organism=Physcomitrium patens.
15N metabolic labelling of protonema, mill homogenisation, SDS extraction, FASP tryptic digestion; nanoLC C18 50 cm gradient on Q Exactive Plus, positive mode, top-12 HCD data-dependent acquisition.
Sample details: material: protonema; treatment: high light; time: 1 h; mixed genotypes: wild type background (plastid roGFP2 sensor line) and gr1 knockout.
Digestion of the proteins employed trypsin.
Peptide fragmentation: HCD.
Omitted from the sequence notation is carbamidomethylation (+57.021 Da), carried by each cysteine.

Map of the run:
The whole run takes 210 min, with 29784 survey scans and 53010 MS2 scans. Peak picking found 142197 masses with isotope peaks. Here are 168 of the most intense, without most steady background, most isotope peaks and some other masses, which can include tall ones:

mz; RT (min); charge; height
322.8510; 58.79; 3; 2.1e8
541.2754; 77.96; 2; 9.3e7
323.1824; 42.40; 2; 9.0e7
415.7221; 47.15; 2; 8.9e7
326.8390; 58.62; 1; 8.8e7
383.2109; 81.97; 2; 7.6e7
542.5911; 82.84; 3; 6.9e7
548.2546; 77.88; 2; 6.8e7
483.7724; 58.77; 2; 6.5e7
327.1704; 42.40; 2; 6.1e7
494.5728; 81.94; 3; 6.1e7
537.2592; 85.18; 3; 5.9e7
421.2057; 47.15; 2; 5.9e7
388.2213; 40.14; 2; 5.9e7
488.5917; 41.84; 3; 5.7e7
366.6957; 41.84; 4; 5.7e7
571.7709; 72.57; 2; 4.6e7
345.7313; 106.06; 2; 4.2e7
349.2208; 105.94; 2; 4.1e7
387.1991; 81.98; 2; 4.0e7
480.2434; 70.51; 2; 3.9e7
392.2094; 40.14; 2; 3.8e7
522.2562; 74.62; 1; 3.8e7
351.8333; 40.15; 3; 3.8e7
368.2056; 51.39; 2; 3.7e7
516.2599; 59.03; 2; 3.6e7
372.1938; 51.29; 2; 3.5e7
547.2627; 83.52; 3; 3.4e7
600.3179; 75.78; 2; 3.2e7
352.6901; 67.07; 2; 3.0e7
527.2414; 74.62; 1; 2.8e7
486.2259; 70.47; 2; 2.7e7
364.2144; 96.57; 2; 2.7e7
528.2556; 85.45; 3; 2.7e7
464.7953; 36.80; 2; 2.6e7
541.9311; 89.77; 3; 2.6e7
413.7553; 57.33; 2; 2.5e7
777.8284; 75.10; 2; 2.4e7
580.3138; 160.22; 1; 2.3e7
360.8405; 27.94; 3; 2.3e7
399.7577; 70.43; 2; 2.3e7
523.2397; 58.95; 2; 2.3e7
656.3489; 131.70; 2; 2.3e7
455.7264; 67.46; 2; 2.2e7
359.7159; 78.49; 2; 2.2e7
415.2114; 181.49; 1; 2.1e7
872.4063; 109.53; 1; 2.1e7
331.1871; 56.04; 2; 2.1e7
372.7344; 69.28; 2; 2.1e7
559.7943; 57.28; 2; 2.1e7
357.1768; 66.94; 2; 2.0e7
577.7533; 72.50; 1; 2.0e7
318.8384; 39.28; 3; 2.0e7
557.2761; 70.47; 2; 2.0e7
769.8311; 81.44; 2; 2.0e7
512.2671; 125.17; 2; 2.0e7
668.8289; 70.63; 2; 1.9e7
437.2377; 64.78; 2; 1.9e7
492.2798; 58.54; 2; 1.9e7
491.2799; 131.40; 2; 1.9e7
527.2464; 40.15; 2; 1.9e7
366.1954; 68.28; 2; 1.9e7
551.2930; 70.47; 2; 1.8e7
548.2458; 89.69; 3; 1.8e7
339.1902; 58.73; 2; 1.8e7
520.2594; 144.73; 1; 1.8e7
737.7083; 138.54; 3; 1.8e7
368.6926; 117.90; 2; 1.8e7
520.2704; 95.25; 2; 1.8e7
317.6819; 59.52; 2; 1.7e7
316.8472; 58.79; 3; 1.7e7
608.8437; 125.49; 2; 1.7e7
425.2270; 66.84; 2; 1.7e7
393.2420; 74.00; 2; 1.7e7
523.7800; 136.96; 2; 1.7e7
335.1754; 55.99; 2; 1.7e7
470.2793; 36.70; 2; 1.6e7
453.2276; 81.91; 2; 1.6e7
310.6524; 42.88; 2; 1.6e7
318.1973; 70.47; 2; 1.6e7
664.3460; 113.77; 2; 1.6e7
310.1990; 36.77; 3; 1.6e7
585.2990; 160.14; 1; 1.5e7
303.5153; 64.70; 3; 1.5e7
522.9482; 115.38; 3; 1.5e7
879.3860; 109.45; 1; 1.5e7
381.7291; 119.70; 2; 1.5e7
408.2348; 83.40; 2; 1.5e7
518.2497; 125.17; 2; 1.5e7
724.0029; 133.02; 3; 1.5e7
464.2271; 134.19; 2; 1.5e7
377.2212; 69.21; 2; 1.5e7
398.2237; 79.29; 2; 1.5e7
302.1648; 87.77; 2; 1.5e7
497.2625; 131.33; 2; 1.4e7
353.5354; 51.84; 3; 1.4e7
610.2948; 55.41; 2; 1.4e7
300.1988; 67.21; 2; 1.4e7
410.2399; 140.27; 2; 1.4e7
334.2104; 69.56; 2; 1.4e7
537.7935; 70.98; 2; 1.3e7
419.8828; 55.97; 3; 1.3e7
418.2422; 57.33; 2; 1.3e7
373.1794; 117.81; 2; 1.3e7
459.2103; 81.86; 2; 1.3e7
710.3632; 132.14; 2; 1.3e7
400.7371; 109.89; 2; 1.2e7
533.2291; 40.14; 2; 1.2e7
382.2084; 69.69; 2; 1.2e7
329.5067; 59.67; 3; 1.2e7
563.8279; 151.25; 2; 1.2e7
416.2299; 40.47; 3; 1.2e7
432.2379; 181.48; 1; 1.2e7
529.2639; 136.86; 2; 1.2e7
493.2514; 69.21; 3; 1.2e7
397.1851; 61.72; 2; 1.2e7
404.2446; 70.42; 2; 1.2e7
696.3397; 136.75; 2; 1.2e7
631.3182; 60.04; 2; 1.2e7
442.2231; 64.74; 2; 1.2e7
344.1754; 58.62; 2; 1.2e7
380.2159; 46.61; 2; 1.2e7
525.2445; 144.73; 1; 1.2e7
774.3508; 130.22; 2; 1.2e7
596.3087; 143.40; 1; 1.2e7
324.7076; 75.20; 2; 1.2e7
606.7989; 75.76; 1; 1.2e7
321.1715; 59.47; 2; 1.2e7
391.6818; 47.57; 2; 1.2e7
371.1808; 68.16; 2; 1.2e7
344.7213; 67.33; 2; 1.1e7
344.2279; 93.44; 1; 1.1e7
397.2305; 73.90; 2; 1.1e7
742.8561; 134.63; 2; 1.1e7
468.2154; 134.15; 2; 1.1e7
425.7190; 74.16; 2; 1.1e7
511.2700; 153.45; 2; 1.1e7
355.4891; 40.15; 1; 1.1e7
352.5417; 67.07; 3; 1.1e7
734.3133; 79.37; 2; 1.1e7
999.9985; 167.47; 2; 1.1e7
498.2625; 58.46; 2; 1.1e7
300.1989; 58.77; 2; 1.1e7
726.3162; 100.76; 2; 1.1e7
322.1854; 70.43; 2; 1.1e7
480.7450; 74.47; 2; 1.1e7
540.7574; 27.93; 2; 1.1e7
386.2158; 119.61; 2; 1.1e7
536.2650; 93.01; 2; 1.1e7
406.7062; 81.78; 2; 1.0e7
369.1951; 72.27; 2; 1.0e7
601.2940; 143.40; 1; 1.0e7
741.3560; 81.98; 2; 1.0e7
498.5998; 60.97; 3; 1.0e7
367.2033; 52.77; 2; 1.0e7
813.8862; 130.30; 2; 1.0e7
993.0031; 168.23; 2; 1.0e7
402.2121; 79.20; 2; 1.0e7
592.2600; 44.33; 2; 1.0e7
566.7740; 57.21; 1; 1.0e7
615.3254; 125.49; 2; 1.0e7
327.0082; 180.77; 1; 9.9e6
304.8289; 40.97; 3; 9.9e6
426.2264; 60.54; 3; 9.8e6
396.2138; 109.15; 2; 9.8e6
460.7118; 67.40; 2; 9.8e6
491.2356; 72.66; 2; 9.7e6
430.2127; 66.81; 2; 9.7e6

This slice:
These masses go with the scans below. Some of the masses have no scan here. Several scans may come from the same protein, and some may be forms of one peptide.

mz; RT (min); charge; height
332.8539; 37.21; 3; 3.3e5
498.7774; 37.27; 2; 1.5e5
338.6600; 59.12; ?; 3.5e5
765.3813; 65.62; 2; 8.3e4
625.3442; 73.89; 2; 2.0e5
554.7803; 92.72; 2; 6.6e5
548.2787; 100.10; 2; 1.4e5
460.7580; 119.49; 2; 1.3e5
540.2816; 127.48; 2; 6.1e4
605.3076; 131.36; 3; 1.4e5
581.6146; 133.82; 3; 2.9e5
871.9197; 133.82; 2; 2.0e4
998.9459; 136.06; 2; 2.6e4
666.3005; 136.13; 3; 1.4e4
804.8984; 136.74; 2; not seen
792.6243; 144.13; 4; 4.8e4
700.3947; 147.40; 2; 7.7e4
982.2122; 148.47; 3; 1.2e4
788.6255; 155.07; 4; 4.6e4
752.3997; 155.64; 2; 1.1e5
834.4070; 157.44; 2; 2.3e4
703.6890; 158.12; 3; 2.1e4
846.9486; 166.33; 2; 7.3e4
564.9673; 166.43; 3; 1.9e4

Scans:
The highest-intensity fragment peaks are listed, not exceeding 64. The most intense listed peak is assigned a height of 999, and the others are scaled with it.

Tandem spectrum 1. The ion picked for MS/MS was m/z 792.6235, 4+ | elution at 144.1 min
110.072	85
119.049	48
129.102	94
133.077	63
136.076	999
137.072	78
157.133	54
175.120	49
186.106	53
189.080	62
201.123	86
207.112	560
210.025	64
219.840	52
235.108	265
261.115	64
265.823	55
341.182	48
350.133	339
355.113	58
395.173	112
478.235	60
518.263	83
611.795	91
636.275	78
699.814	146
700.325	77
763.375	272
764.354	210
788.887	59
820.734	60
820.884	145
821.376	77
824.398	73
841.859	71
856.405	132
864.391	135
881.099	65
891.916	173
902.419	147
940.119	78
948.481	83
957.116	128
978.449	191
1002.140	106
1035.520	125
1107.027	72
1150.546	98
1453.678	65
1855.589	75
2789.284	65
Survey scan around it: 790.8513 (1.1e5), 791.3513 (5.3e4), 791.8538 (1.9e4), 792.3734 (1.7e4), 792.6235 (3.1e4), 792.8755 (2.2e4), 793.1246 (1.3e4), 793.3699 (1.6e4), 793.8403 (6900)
Interpretation: YADLLDQHADELAALETM(ox)DSGKPYEQAR with an M+1 precursor
Assignment confidence: 0.98
Source protein: Aldehyde dehydrogenase domain-containing protein (LOC112281305, A0A2K1KQU3)
Fragment ions: 110.07 [imm. H], 136.08 [imm. Y], 175.12 [y1], 207.11 [a2], 235.11 [b2], 350.13 [b3], 518.26 [y9^2+], 636.28 [b11^2+], 699.81 [y12^2+], 763.38 [y6], 764.35 [y13^2+], 788.89 [y14-CH4SO^2+], 820.88 [y14^2+], 824.40 [y15-CH4SO^2+], 856.41 [y15^2+], 864.39 [y23^3+], 891.92 [y16^2+], 948.48 [y8], 1035.52 [y9], 1150.55 [y10]

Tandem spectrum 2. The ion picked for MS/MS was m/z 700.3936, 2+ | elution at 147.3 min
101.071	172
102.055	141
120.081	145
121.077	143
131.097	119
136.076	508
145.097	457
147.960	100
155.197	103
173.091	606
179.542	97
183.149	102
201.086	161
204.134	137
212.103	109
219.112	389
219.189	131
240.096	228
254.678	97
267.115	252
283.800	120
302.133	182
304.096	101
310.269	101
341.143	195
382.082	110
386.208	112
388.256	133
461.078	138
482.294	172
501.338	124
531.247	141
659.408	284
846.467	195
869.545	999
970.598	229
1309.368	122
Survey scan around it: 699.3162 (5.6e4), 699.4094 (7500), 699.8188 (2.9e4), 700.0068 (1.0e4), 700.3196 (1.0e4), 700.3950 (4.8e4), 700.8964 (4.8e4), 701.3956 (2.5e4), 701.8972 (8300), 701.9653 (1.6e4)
Interpretation: TAEQTPLSAILAGK
Assignment confidence: 0.99
Source protein: Aldehyde dehydrogenase domain-containing protein (LOC112281305, A0A2K1KQU3)
Fragment ions: 101.07 [imm. Q], 102.06 [imm. E], 145.10 [a2], 173.09 [b2], 201.09 [int. AE], 204.13 [y2], 302.13 [b3], 388.26 [y4], 482.29 [int. PLSAI], 501.34 [y5], 531.25 [b5], 659.41 [y7], 869.55 [y9], 970.60 [y10]

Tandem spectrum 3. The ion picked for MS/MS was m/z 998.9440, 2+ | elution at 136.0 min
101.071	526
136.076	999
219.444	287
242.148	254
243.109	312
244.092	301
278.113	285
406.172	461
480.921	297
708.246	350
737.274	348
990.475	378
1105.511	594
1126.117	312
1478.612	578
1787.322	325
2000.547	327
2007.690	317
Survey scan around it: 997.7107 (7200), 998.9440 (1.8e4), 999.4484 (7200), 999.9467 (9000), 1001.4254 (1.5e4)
Interpretation: YNQLDEEDLQEETGWK
Assignment confidence: 0.90
Source protein: Transmembrane 9 superfamily member (LOC112276648, A0A2K1IFX9)
Fragment ions: 101.07 [imm. Q], 136.08 [imm. Y], 242.15 [int. QL], 243.11 [int. NQ], 278.11 [b2], 406.17 [b3], 990.48 [y8], 1105.51 [y9], 1478.61 [y12]

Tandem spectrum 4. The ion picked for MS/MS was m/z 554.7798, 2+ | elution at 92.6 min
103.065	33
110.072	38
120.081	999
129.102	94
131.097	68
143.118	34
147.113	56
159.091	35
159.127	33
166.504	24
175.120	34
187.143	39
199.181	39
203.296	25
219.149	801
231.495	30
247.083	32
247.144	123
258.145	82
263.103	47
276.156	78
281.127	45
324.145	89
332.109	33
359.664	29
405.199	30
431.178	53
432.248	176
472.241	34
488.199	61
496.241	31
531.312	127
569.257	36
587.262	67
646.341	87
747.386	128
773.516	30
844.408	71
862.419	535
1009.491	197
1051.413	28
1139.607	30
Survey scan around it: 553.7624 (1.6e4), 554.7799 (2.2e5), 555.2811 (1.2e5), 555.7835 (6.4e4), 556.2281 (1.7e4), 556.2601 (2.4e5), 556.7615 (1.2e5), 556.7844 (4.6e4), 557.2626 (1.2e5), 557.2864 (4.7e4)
Interpretation: VFDTDVGVEK
Assignment confidence: 0.99
Source protein: DUF3598 domain-containing protein (LOC112284125, A0A7I4E2S8)
Fragment ions: 120.08 [imm. F], 129.10 [y1-H2O], 147.11 [y1], 219.15 [a2], 247.14 [b2], 258.15 [y2-H2O], 263.10 [int. FD], 276.16 [y2], 332.11 [int. DTD], 431.18 [int. DTDV], 432.25 [y4], 496.24 [y9-H2O^2+], 531.31 [y5], 646.34 [y6], 747.39 [y7], 844.41 [y8-H2O], 862.42 [y8], 1009.49 [y9]

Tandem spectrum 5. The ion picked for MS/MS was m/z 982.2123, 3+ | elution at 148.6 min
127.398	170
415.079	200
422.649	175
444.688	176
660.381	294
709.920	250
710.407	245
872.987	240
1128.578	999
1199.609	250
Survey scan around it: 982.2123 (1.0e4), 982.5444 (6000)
Interpretation: VLHPPAPVATPPVAAVQVAPEPAAPEVYR with an M+1 precursor
Assignment confidence: 0.60
Next best: anything else (0.40)
Source protein: Dihydrolipoamide acetyltransferase component of pyruvate dehydrogenase complex (LOC112290852, A0A2K1JML4), if the peptide is right
Fragment ions: 709.92 [b15^2+], 1128.58 [y10], 1199.61 [y11]

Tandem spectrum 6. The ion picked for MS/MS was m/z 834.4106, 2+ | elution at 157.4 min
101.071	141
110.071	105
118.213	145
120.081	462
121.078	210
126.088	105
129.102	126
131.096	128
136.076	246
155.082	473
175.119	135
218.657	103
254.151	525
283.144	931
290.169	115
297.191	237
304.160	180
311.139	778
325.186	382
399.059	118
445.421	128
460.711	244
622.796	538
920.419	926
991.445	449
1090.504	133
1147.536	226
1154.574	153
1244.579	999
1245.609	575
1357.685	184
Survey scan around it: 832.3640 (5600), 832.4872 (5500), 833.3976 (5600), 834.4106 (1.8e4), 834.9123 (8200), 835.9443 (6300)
Interpretation: FYLPGVAPQDFEER
Assignment confidence: 0.99
Source protein: Transmembrane 9 superfamily member (LOC112276648, A0A2K1IFX9)
Fragment ions: 101.07 [imm. Q], 120.08 [imm. F], 136.08 [imm. Y], 155.08 [int. PG], 175.12 [y1], 254.15 [int. PGV], 283.14 [a2], 304.16 [y2], 311.14 [b2], 325.19 [int. PGVA], 460.71 [y7^2+], 622.80 [y11^2+], 920.42 [y7], 991.45 [y8], 1090.50 [y9], 1147.54 [y10], 1244.58 [y11], 1357.69 [y12]

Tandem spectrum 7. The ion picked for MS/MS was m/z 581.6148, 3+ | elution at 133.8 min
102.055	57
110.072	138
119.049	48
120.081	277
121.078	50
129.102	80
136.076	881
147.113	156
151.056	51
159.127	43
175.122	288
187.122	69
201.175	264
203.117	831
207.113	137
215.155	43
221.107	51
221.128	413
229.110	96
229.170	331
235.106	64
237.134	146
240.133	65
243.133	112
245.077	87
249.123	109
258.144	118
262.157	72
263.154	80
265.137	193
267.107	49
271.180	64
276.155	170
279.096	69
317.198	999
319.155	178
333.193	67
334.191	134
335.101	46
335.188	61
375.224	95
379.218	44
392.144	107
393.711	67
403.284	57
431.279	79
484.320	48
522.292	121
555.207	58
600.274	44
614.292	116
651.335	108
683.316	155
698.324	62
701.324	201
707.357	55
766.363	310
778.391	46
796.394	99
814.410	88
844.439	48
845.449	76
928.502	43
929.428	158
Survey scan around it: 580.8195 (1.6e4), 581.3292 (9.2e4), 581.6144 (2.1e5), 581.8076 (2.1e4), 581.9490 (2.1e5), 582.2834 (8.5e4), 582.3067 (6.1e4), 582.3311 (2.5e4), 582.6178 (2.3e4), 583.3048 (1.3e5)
Interpretation: TFVHESIYDEFVEK
Assignment confidence: 0.99
Source protein: Aldehyde dehydrogenase domain-containing protein (LOC112281305, A0A2K1KQU3)
Fragment ions: 102.06 [imm. E], 110.07 [imm. H], 120.08 [imm. F], 129.10 [y1-H2O], 136.08 [imm. Y], 147.11 [y1], 221.13 [a2], 237.13 [int. VH], 243.13 [b4^2+], 245.08 [int. DE], 249.12 [b2], 258.14 [y2-H2O], 267.11 [int. HE], 276.16 [y2], 279.10 [int. YD], 375.22 [y3], 392.14 [int. DEF], 522.29 [y4], 555.21 [int. YDEF], 614.29 [b5], 651.34 [y5], 683.32 [b6-H2O], 698.32 [y11^2+], 701.32 [b6], 766.36 [y6], 796.39 [b7-H2O], 814.41 [b7], 929.43 [y7]

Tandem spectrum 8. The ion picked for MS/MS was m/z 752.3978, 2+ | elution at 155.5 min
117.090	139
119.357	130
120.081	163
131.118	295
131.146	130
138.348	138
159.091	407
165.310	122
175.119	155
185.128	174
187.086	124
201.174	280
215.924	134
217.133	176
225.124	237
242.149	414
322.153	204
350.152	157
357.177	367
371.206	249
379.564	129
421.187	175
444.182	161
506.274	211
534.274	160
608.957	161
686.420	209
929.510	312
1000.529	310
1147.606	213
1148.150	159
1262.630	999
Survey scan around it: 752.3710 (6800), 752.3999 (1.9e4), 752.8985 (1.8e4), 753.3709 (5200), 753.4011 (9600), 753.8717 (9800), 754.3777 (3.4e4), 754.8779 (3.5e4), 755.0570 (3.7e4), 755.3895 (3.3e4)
Interpretation: IQDFAENLGEVLR
Assignment confidence: 0.99
Source protein: Transmembrane 9 superfamily member (LOC112276648, A0A2K1IFX9)
Fragment ions: 120.08 [imm. F], 175.12 [y1], 225.12 [b2-NH3], 242.15 [b2], 357.18 [b3], 686.42 [y6], 929.51 [y8], 1000.53 [y9], 1147.61 [y10], 1262.63 [y11]

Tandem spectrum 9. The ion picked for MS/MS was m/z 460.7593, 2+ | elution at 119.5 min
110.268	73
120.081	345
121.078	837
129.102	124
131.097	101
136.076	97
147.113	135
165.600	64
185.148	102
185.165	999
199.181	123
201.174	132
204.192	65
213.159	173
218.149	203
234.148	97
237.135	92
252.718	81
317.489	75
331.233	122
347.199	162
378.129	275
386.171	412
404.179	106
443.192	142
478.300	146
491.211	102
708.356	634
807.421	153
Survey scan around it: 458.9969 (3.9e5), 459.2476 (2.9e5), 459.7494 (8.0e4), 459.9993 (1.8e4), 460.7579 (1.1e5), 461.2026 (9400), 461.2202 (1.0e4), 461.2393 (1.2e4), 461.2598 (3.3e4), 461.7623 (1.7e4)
Interpretation: LVDDFLAK
Assignment confidence: 0.99
Source protein: Trafficking protein particle complex subunit (LOC112283479, A9STP5)
Fragment ions: 120.08 [imm. F], 129.10 [y1-H2O], 147.11 [y1], 185.17 [a2], 213.16 [b2], 218.15 [y2], 331.23 [y3], 378.13 [int. DDF], 478.30 [y4], 491.21 [int. DDFL], 708.36 [y6], 807.42 [y7]

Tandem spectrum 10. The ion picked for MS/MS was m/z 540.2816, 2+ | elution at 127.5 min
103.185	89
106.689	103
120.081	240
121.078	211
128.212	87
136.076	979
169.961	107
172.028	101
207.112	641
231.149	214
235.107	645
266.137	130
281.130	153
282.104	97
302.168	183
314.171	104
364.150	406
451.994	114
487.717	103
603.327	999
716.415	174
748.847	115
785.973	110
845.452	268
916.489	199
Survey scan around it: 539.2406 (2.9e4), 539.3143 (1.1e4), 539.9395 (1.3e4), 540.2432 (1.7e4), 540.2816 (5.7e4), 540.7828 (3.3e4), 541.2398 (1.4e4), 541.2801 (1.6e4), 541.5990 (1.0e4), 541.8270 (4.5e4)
Interpretation: YAELPLMSR
Assignment confidence: 0.99
Source protein: Aldehyde dehydrogenase domain-containing protein (LOC112281305, A0A2K1KQU3)
Fragment ions: 136.08 [imm. Y], 207.11 [a2], 235.11 [b2], 302.17 [y5^2+], 314.17 [int. AEL], 364.15 [b3], 603.33 [y5], 716.42 [y6], 845.45 [y7], 916.49 [y8]

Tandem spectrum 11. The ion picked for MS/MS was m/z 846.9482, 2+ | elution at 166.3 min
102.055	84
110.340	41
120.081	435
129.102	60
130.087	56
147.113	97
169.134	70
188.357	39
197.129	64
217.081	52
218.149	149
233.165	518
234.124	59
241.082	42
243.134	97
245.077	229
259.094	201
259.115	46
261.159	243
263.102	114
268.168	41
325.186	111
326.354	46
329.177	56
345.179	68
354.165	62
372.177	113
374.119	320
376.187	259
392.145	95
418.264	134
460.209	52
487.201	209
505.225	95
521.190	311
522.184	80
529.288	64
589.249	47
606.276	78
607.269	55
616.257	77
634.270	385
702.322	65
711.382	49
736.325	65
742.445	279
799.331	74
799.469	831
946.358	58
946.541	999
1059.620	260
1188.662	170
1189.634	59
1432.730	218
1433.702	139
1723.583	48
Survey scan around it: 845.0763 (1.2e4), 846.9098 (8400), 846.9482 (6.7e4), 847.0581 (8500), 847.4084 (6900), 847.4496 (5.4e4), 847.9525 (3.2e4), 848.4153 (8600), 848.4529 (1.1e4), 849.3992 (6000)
Interpretation: IFDEEIFGPVQSIAK
Assignment confidence: 0.99
Source protein: Aldehyde dehydrogenase domain-containing protein (LOC112281305, A0A2K1KQU3)
Fragment ions: 102.06 [imm. E], 120.08 [imm. F], 129.10 [y1-H2O], 130.09 [y1-NH3], 147.11 [y1], 169.13 [int. PV-CO], 197.13 [int. PV], 217.08 [int. DE-CO], 218.15 [y2], 233.17 [a2], 241.08 [int. EE-H2O], 243.13 [int. EI], 245.08 [int. DE], 259.09 [int. EE], 261.16 [b2], 263.10 [int. FD], 325.19 [int. PVQ], 354.17 [int. EEI-H2O], 372.18 [int. EEI], 374.12 [int. DEE], 376.19 [b3], 392.15 [int. FDE], 418.26 [y4], 487.20 [int. DEEI], 505.23 [b4], 521.19 [int. FDEE], 606.28 [a5], 616.26 [b5-H2O], 634.27 [b5], 742.45 [y7], 799.47 [y8], 946.54 [y9], 1059.62 [y10], 1188.66 [y11], 1432.73 [y13]

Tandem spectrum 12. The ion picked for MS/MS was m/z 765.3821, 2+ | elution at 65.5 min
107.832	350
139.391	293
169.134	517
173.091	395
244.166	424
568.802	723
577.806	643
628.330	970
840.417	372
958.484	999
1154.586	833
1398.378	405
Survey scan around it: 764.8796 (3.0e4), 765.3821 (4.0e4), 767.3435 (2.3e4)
Interpretation: EASSPVTQTPDTAPK with an M+1 precursor
Assignment confidence: 0.90
Source protein: Uncharacterized protein (LOC112275035, A0A2K1ILQ1)
Fragment ions: 173.09 [a2], 244.17 [y2], 568.80 [y11-H2O^2+], 577.81 [y11^2+], 628.33 [y6], 840.42 [y8-NH3], 958.48 [y9]

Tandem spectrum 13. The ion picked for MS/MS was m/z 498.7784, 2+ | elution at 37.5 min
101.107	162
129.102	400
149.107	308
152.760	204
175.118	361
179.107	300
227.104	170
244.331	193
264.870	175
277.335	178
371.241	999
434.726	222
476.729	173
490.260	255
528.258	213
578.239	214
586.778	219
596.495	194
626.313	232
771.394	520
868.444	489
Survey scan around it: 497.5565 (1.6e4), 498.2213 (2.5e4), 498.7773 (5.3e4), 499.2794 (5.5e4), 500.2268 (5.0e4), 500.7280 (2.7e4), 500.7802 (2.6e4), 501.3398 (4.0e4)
Interpretation: KPAVDDPVR
Assignment confidence: 0.99
Source protein: Transmembrane 9 superfamily member (LOC112276648, A0A2K1IFX9)
Fragment ions: 101.11 [a1], 175.12 [y1], 371.24 [y3], 434.73 [y8^2+], 490.26 [precursor-NH3^2+], 626.31 [b6], 771.39 [y7], 868.44 [y8]

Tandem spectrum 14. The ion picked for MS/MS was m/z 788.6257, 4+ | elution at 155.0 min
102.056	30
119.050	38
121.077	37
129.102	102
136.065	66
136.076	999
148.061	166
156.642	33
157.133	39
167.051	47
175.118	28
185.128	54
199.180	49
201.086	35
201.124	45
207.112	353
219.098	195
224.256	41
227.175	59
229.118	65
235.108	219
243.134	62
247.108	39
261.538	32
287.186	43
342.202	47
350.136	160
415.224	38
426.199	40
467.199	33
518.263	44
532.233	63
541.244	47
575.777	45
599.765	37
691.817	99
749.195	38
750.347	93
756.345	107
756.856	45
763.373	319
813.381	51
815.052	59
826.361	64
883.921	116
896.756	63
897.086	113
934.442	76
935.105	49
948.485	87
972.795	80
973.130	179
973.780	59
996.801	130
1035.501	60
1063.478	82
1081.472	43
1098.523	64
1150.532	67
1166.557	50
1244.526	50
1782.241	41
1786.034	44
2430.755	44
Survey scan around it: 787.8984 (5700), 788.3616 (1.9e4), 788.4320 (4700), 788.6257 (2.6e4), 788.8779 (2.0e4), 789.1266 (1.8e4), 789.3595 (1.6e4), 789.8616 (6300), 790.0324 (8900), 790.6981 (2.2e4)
Interpretation: YADLLDQHADELAALETMDSGKPYEQAR with an M+1 precursor
Assignment confidence: 0.90
Source protein: Aldehyde dehydrogenase domain-containing protein (LOC112281305, A0A2K1KQU3)
Fragment ions: 102.06 [imm. E], 136.08 [imm. Y], 157.13 [int. LA-CO], 175.12 [y1], 185.13 [int. LA], 199.18 [int. LL-CO], 201.12 [int. DL-CO], 207.11 [a2], 227.18 [int. LL], 229.12 [int. DL], 235.11 [b2], 243.13 [int. EL], 342.20 [int. DLL], 350.14 [b3], 518.26 [y9^2+], 575.78 [y10^2+], 691.82 [y12^2+], 756.35 [y13^2+], 763.37 [y6], 883.92 [y16^2+], 896.76 [y24^3+], 897.09 [y24^3+ M+1], 934.44 [y25^3+], 948.49 [y8], 972.80 [y26^3+], 973.13 [y26^3+ M+1], 1150.53 [y10], 1166.56 [y21^2+]

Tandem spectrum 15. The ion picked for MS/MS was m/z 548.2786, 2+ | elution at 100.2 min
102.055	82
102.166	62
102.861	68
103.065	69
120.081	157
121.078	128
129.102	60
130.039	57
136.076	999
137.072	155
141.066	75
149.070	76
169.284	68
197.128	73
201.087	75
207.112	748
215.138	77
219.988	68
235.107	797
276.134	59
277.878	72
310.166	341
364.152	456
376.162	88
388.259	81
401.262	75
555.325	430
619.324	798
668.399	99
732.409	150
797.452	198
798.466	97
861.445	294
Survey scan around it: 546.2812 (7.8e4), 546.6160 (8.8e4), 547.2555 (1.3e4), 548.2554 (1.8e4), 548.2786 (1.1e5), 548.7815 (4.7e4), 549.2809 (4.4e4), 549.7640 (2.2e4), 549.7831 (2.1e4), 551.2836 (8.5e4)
Compared with scan 10, the neutral mass is about 15.99 Da heavier. The peaks in common include scan 10's b2 and b3. Moved by the same mass, divided by the ion's charge: that scan's y5 to 619.32, y5^2+ to 310.17, y6 to 732.41, y7 to 861.45.
Interpretation: YAELPLM(ox)SR
Assignment confidence: 0.90
Source protein: Aldehyde dehydrogenase domain-containing protein (LOC112281305, A0A2K1KQU3)
Fragment ions: 102.06 [imm. E], 136.08 [imm. Y], 201.09 [int. AE], 207.11 [a2], 235.11 [b2], 310.17 [y5^2+], 364.15 [b3], 555.33 [y5-CH4SO], 619.32 [y5], 732.41 [y6], 797.45 [y7-CH4SO], 861.45 [y7]

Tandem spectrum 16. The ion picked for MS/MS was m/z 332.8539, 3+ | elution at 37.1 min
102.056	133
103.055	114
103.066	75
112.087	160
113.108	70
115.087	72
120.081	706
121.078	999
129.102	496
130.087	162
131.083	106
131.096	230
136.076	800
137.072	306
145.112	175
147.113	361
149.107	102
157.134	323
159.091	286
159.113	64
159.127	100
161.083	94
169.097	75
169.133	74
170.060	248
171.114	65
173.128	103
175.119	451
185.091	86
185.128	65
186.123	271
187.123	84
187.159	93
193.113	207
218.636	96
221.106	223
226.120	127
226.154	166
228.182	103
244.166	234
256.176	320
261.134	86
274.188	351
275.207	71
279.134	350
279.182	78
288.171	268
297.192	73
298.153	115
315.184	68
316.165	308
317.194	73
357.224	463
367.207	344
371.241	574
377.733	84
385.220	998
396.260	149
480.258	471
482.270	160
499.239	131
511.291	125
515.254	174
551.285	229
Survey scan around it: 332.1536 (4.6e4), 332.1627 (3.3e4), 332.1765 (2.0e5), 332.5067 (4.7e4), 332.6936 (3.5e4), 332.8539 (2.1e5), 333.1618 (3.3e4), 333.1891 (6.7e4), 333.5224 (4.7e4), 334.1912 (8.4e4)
Interpretation: KPAVDDPVR
Assignment confidence: 0.99
Source protein: Transmembrane 9 superfamily member (LOC112276648, A0A2K1IFX9)
Fragment ions: 112.09 [imm. R-NH3], 175.12 [y1], 186.12 [y3^2+], 226.15 [b2], 256.18 [y2-H2O], 274.19 [y2], 279.18 [b3-H2O], 297.19 [b3], 371.24 [y3], 396.26 [b4], 511.29 [b5]

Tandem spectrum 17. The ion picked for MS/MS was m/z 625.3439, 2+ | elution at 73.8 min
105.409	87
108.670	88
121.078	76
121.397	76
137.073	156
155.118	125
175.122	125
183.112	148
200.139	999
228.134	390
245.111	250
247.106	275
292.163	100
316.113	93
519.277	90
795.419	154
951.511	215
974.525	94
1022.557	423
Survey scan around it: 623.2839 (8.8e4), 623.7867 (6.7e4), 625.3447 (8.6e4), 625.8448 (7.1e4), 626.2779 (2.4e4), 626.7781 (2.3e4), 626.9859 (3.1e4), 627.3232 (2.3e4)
Interpretation: NIAGVIYKDEK
Assignment confidence: 0.99
Source protein: Uncharacterized protein (LOC112291947, A0A2K1JH32)
Fragment ions: 200.14 [a2], 228.13 [b2], 292.16 [int. YK], 519.28 [y4], 795.42 [y6], 951.51 [y8], 974.53 [b9], 1022.56 [y9]

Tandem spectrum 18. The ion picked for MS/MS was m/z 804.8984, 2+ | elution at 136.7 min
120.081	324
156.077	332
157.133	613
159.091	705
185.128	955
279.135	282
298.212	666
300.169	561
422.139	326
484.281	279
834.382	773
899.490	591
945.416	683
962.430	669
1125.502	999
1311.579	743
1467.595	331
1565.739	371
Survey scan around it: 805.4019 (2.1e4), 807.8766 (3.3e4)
Interpretation: ALLWYQGESDAVEK
Assignment confidence: 0.90
Source protein: Sialate O-acetylesterase domain-containing protein (LOC112295243, A0A7I4D455)
Fragment ions: 157.13 [a2], 159.09 [imm. W], 185.13 [b2], 298.21 [b3], 300.17 [int. LW], 834.38 [y8], 945.42 [y9-NH3], 1125.50 [y10], 1311.58 [y11]

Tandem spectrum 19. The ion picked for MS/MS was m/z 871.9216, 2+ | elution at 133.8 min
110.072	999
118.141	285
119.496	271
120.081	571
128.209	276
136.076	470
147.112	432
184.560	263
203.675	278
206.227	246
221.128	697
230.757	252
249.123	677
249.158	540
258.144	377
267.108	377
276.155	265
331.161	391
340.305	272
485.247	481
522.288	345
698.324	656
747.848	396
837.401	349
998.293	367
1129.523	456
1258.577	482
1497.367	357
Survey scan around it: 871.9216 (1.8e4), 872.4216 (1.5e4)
The same neutral mass as scan 7, in a different charge state and at about the same time. Shared peaks include scan 7's b2, y1, y2, y4 and y11^2+.
Interpretation: TFVHESIYDEFVEK
Assignment confidence: 0.99
Source protein: Aldehyde dehydrogenase domain-containing protein (LOC112281305, A0A2K1KQU3)
Fragment ions: 110.07 [imm. H], 120.08 [imm. F], 136.08 [imm. Y], 147.11 [y1], 221.13 [a2], 249.12 [b2], 258.14 [y2-H2O], 267.11 [int. HE], 276.16 [y2], 485.25 [b4], 522.29 [y4], 698.32 [y11^2+], 747.85 [y12^2+], 1129.52 [y9], 1258.58 [y10]

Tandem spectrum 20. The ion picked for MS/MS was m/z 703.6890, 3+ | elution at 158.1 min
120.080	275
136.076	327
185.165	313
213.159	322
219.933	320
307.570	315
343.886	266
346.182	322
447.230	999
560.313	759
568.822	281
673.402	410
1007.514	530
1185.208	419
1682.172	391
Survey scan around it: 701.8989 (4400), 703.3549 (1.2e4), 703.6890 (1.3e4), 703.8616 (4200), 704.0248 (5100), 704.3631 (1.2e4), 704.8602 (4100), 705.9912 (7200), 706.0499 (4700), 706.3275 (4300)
Interpretation: VLGYVESGMEQGANLITGGGR with an M+1 precursor
Assignment confidence: 0.90
Source protein: Aldehyde dehydrogenase domain-containing protein (LOC112281305, A0A2K1KQU3)
Fragment ions: 136.08 [imm. Y], 185.17 [a2], 213.16 [b2], 346.18 [y4], 447.23 [y5], 560.31 [y6], 673.40 [y7]

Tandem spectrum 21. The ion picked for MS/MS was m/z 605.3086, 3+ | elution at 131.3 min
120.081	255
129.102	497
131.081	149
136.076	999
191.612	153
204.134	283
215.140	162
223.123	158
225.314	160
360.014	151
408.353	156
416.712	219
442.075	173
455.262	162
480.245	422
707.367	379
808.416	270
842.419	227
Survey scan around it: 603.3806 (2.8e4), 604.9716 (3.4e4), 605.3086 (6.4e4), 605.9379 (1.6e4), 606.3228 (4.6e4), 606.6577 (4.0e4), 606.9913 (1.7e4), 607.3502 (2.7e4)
Interpretation: ELKLENDYTGAVFEGK with an M+1 precursor
Assignment confidence: 0.90
Source protein: Large ribosomal subunit protein uL10c (LOC112286105, A9TBU0)
Fragment ions: 120.08 [imm. F], 129.10 [y1-H2O], 136.08 [imm. Y], 204.13 [y2], 215.14 [a2], 480.25 [y4], 707.37 [y7], 808.42 [y8], 842.42 [b7]

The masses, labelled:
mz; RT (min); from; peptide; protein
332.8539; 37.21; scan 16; KPAVDDPVR; Transmembrane 9 superfamily member (A0A2K1IFX9)
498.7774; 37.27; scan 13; KPAVDDPVR; Transmembrane 9 superfamily member (A0A2K1IFX9)
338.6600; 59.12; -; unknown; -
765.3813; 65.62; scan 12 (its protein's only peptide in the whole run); EASSPVTQTPDTAPK with an M+1 precursor; Uncharacterized protein (A0A2K1ILQ1) (rests on one peptide)
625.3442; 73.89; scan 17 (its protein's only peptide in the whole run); NIAGVIYKDEK; Uncharacterized protein (A0A2K1JH32) (rests on one peptide)
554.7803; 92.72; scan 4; VFDTDVGVEK; DUF3598 domain-containing protein (A0A7I4E2S8)
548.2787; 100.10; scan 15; YAELPLM(ox)SR; Aldehyde dehydrogenase domain-containing protein (A0A2K1KQU3)
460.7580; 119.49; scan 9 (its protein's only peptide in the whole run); LVDDFLAK; Trafficking protein particle complex subunit (A9STP5) (rests on one peptide)
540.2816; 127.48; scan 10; YAELPLMSR; Aldehyde dehydrogenase domain-containing protein (A0A2K1KQU3)
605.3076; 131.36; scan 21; ELKLENDYTGAVFEGK with an M+1 precursor; Large ribosomal subunit protein uL10c (A9TBU0)
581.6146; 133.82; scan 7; TFVHESIYDEFVEK; Aldehyde dehydrogenase domain-containing protein (A0A2K1KQU3)
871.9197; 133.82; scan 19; TFVHESIYDEFVEK; Aldehyde dehydrogenase domain-containing protein (A0A2K1KQU3)
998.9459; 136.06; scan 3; YNQLDEEDLQEETGWK; Transmembrane 9 superfamily member (A0A2K1IFX9)
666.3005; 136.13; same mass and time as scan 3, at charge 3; YNQLDEEDLQEETGWK; Transmembrane 9 superfamily member (A0A2K1IFX9)
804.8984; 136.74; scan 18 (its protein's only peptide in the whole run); ALLWYQGESDAVEK; Sialate O-acetylesterase domain-containing protein (A0A7I4D455) (rests on one peptide)
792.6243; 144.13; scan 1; YADLLDQHADELAALETM(ox)DSGKPYEQAR with an M+1 precursor; Aldehyde dehydrogenase domain-containing protein (A0A2K1KQU3)
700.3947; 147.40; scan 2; TAEQTPLSAILAGK; Aldehyde dehydrogenase domain-containing protein (A0A2K1KQU3)
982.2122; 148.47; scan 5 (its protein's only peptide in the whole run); VLHPPAPVATPPVAAVQVAPEPAAPEVYR with an M+1 precursor (uncertain); Dihydrolipoamide acetyltransferase component of pyruvate dehydrogenase complex (A0A2K1JML4), if the peptide is right (rests on one peptide)
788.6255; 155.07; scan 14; YADLLDQHADELAALETMDSGKPYEQAR with an M+1 precursor; Aldehyde dehydrogenase domain-containing protein (A0A2K1KQU3)
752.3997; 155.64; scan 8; IQDFAENLGEVLR; Transmembrane 9 superfamily member (A0A2K1IFX9)
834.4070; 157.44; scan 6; FYLPGVAPQDFEER; Transmembrane 9 superfamily member (A0A2K1IFX9)
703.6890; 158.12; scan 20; VLGYVESGMEQGANLITGGGR with an M+1 precursor; Aldehyde dehydrogenase domain-containing protein (A0A2K1KQU3)
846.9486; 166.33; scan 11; IFDEEIFGPVQSIAK; Aldehyde dehydrogenase domain-containing protein (A0A2K1KQU3)
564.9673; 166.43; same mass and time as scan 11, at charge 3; IFDEEIFGPVQSIAK; Aldehyde dehydrogenase domain-containing protein (A0A2K1KQU3)

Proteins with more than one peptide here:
- Scans 1, 2, 7, 10, 11, 14, 15, 19 and 20: 6 peptides of Aldehyde dehydrogenase domain-containing protein (LOC112281305, A0A2K1KQU3). These scans cover residues 125-161, 227-240, 342-355, 387-407 and 429-443 of its 535 residues.
- Scans 3, 6, 8, 13 and 16: 4 peptides of Transmembrane 9 superfamily member (LOC112276648, A0A2K1IFX9). These scans cover residues 26-39, 71-83, 305-320 and 466-474 of its 634 residues.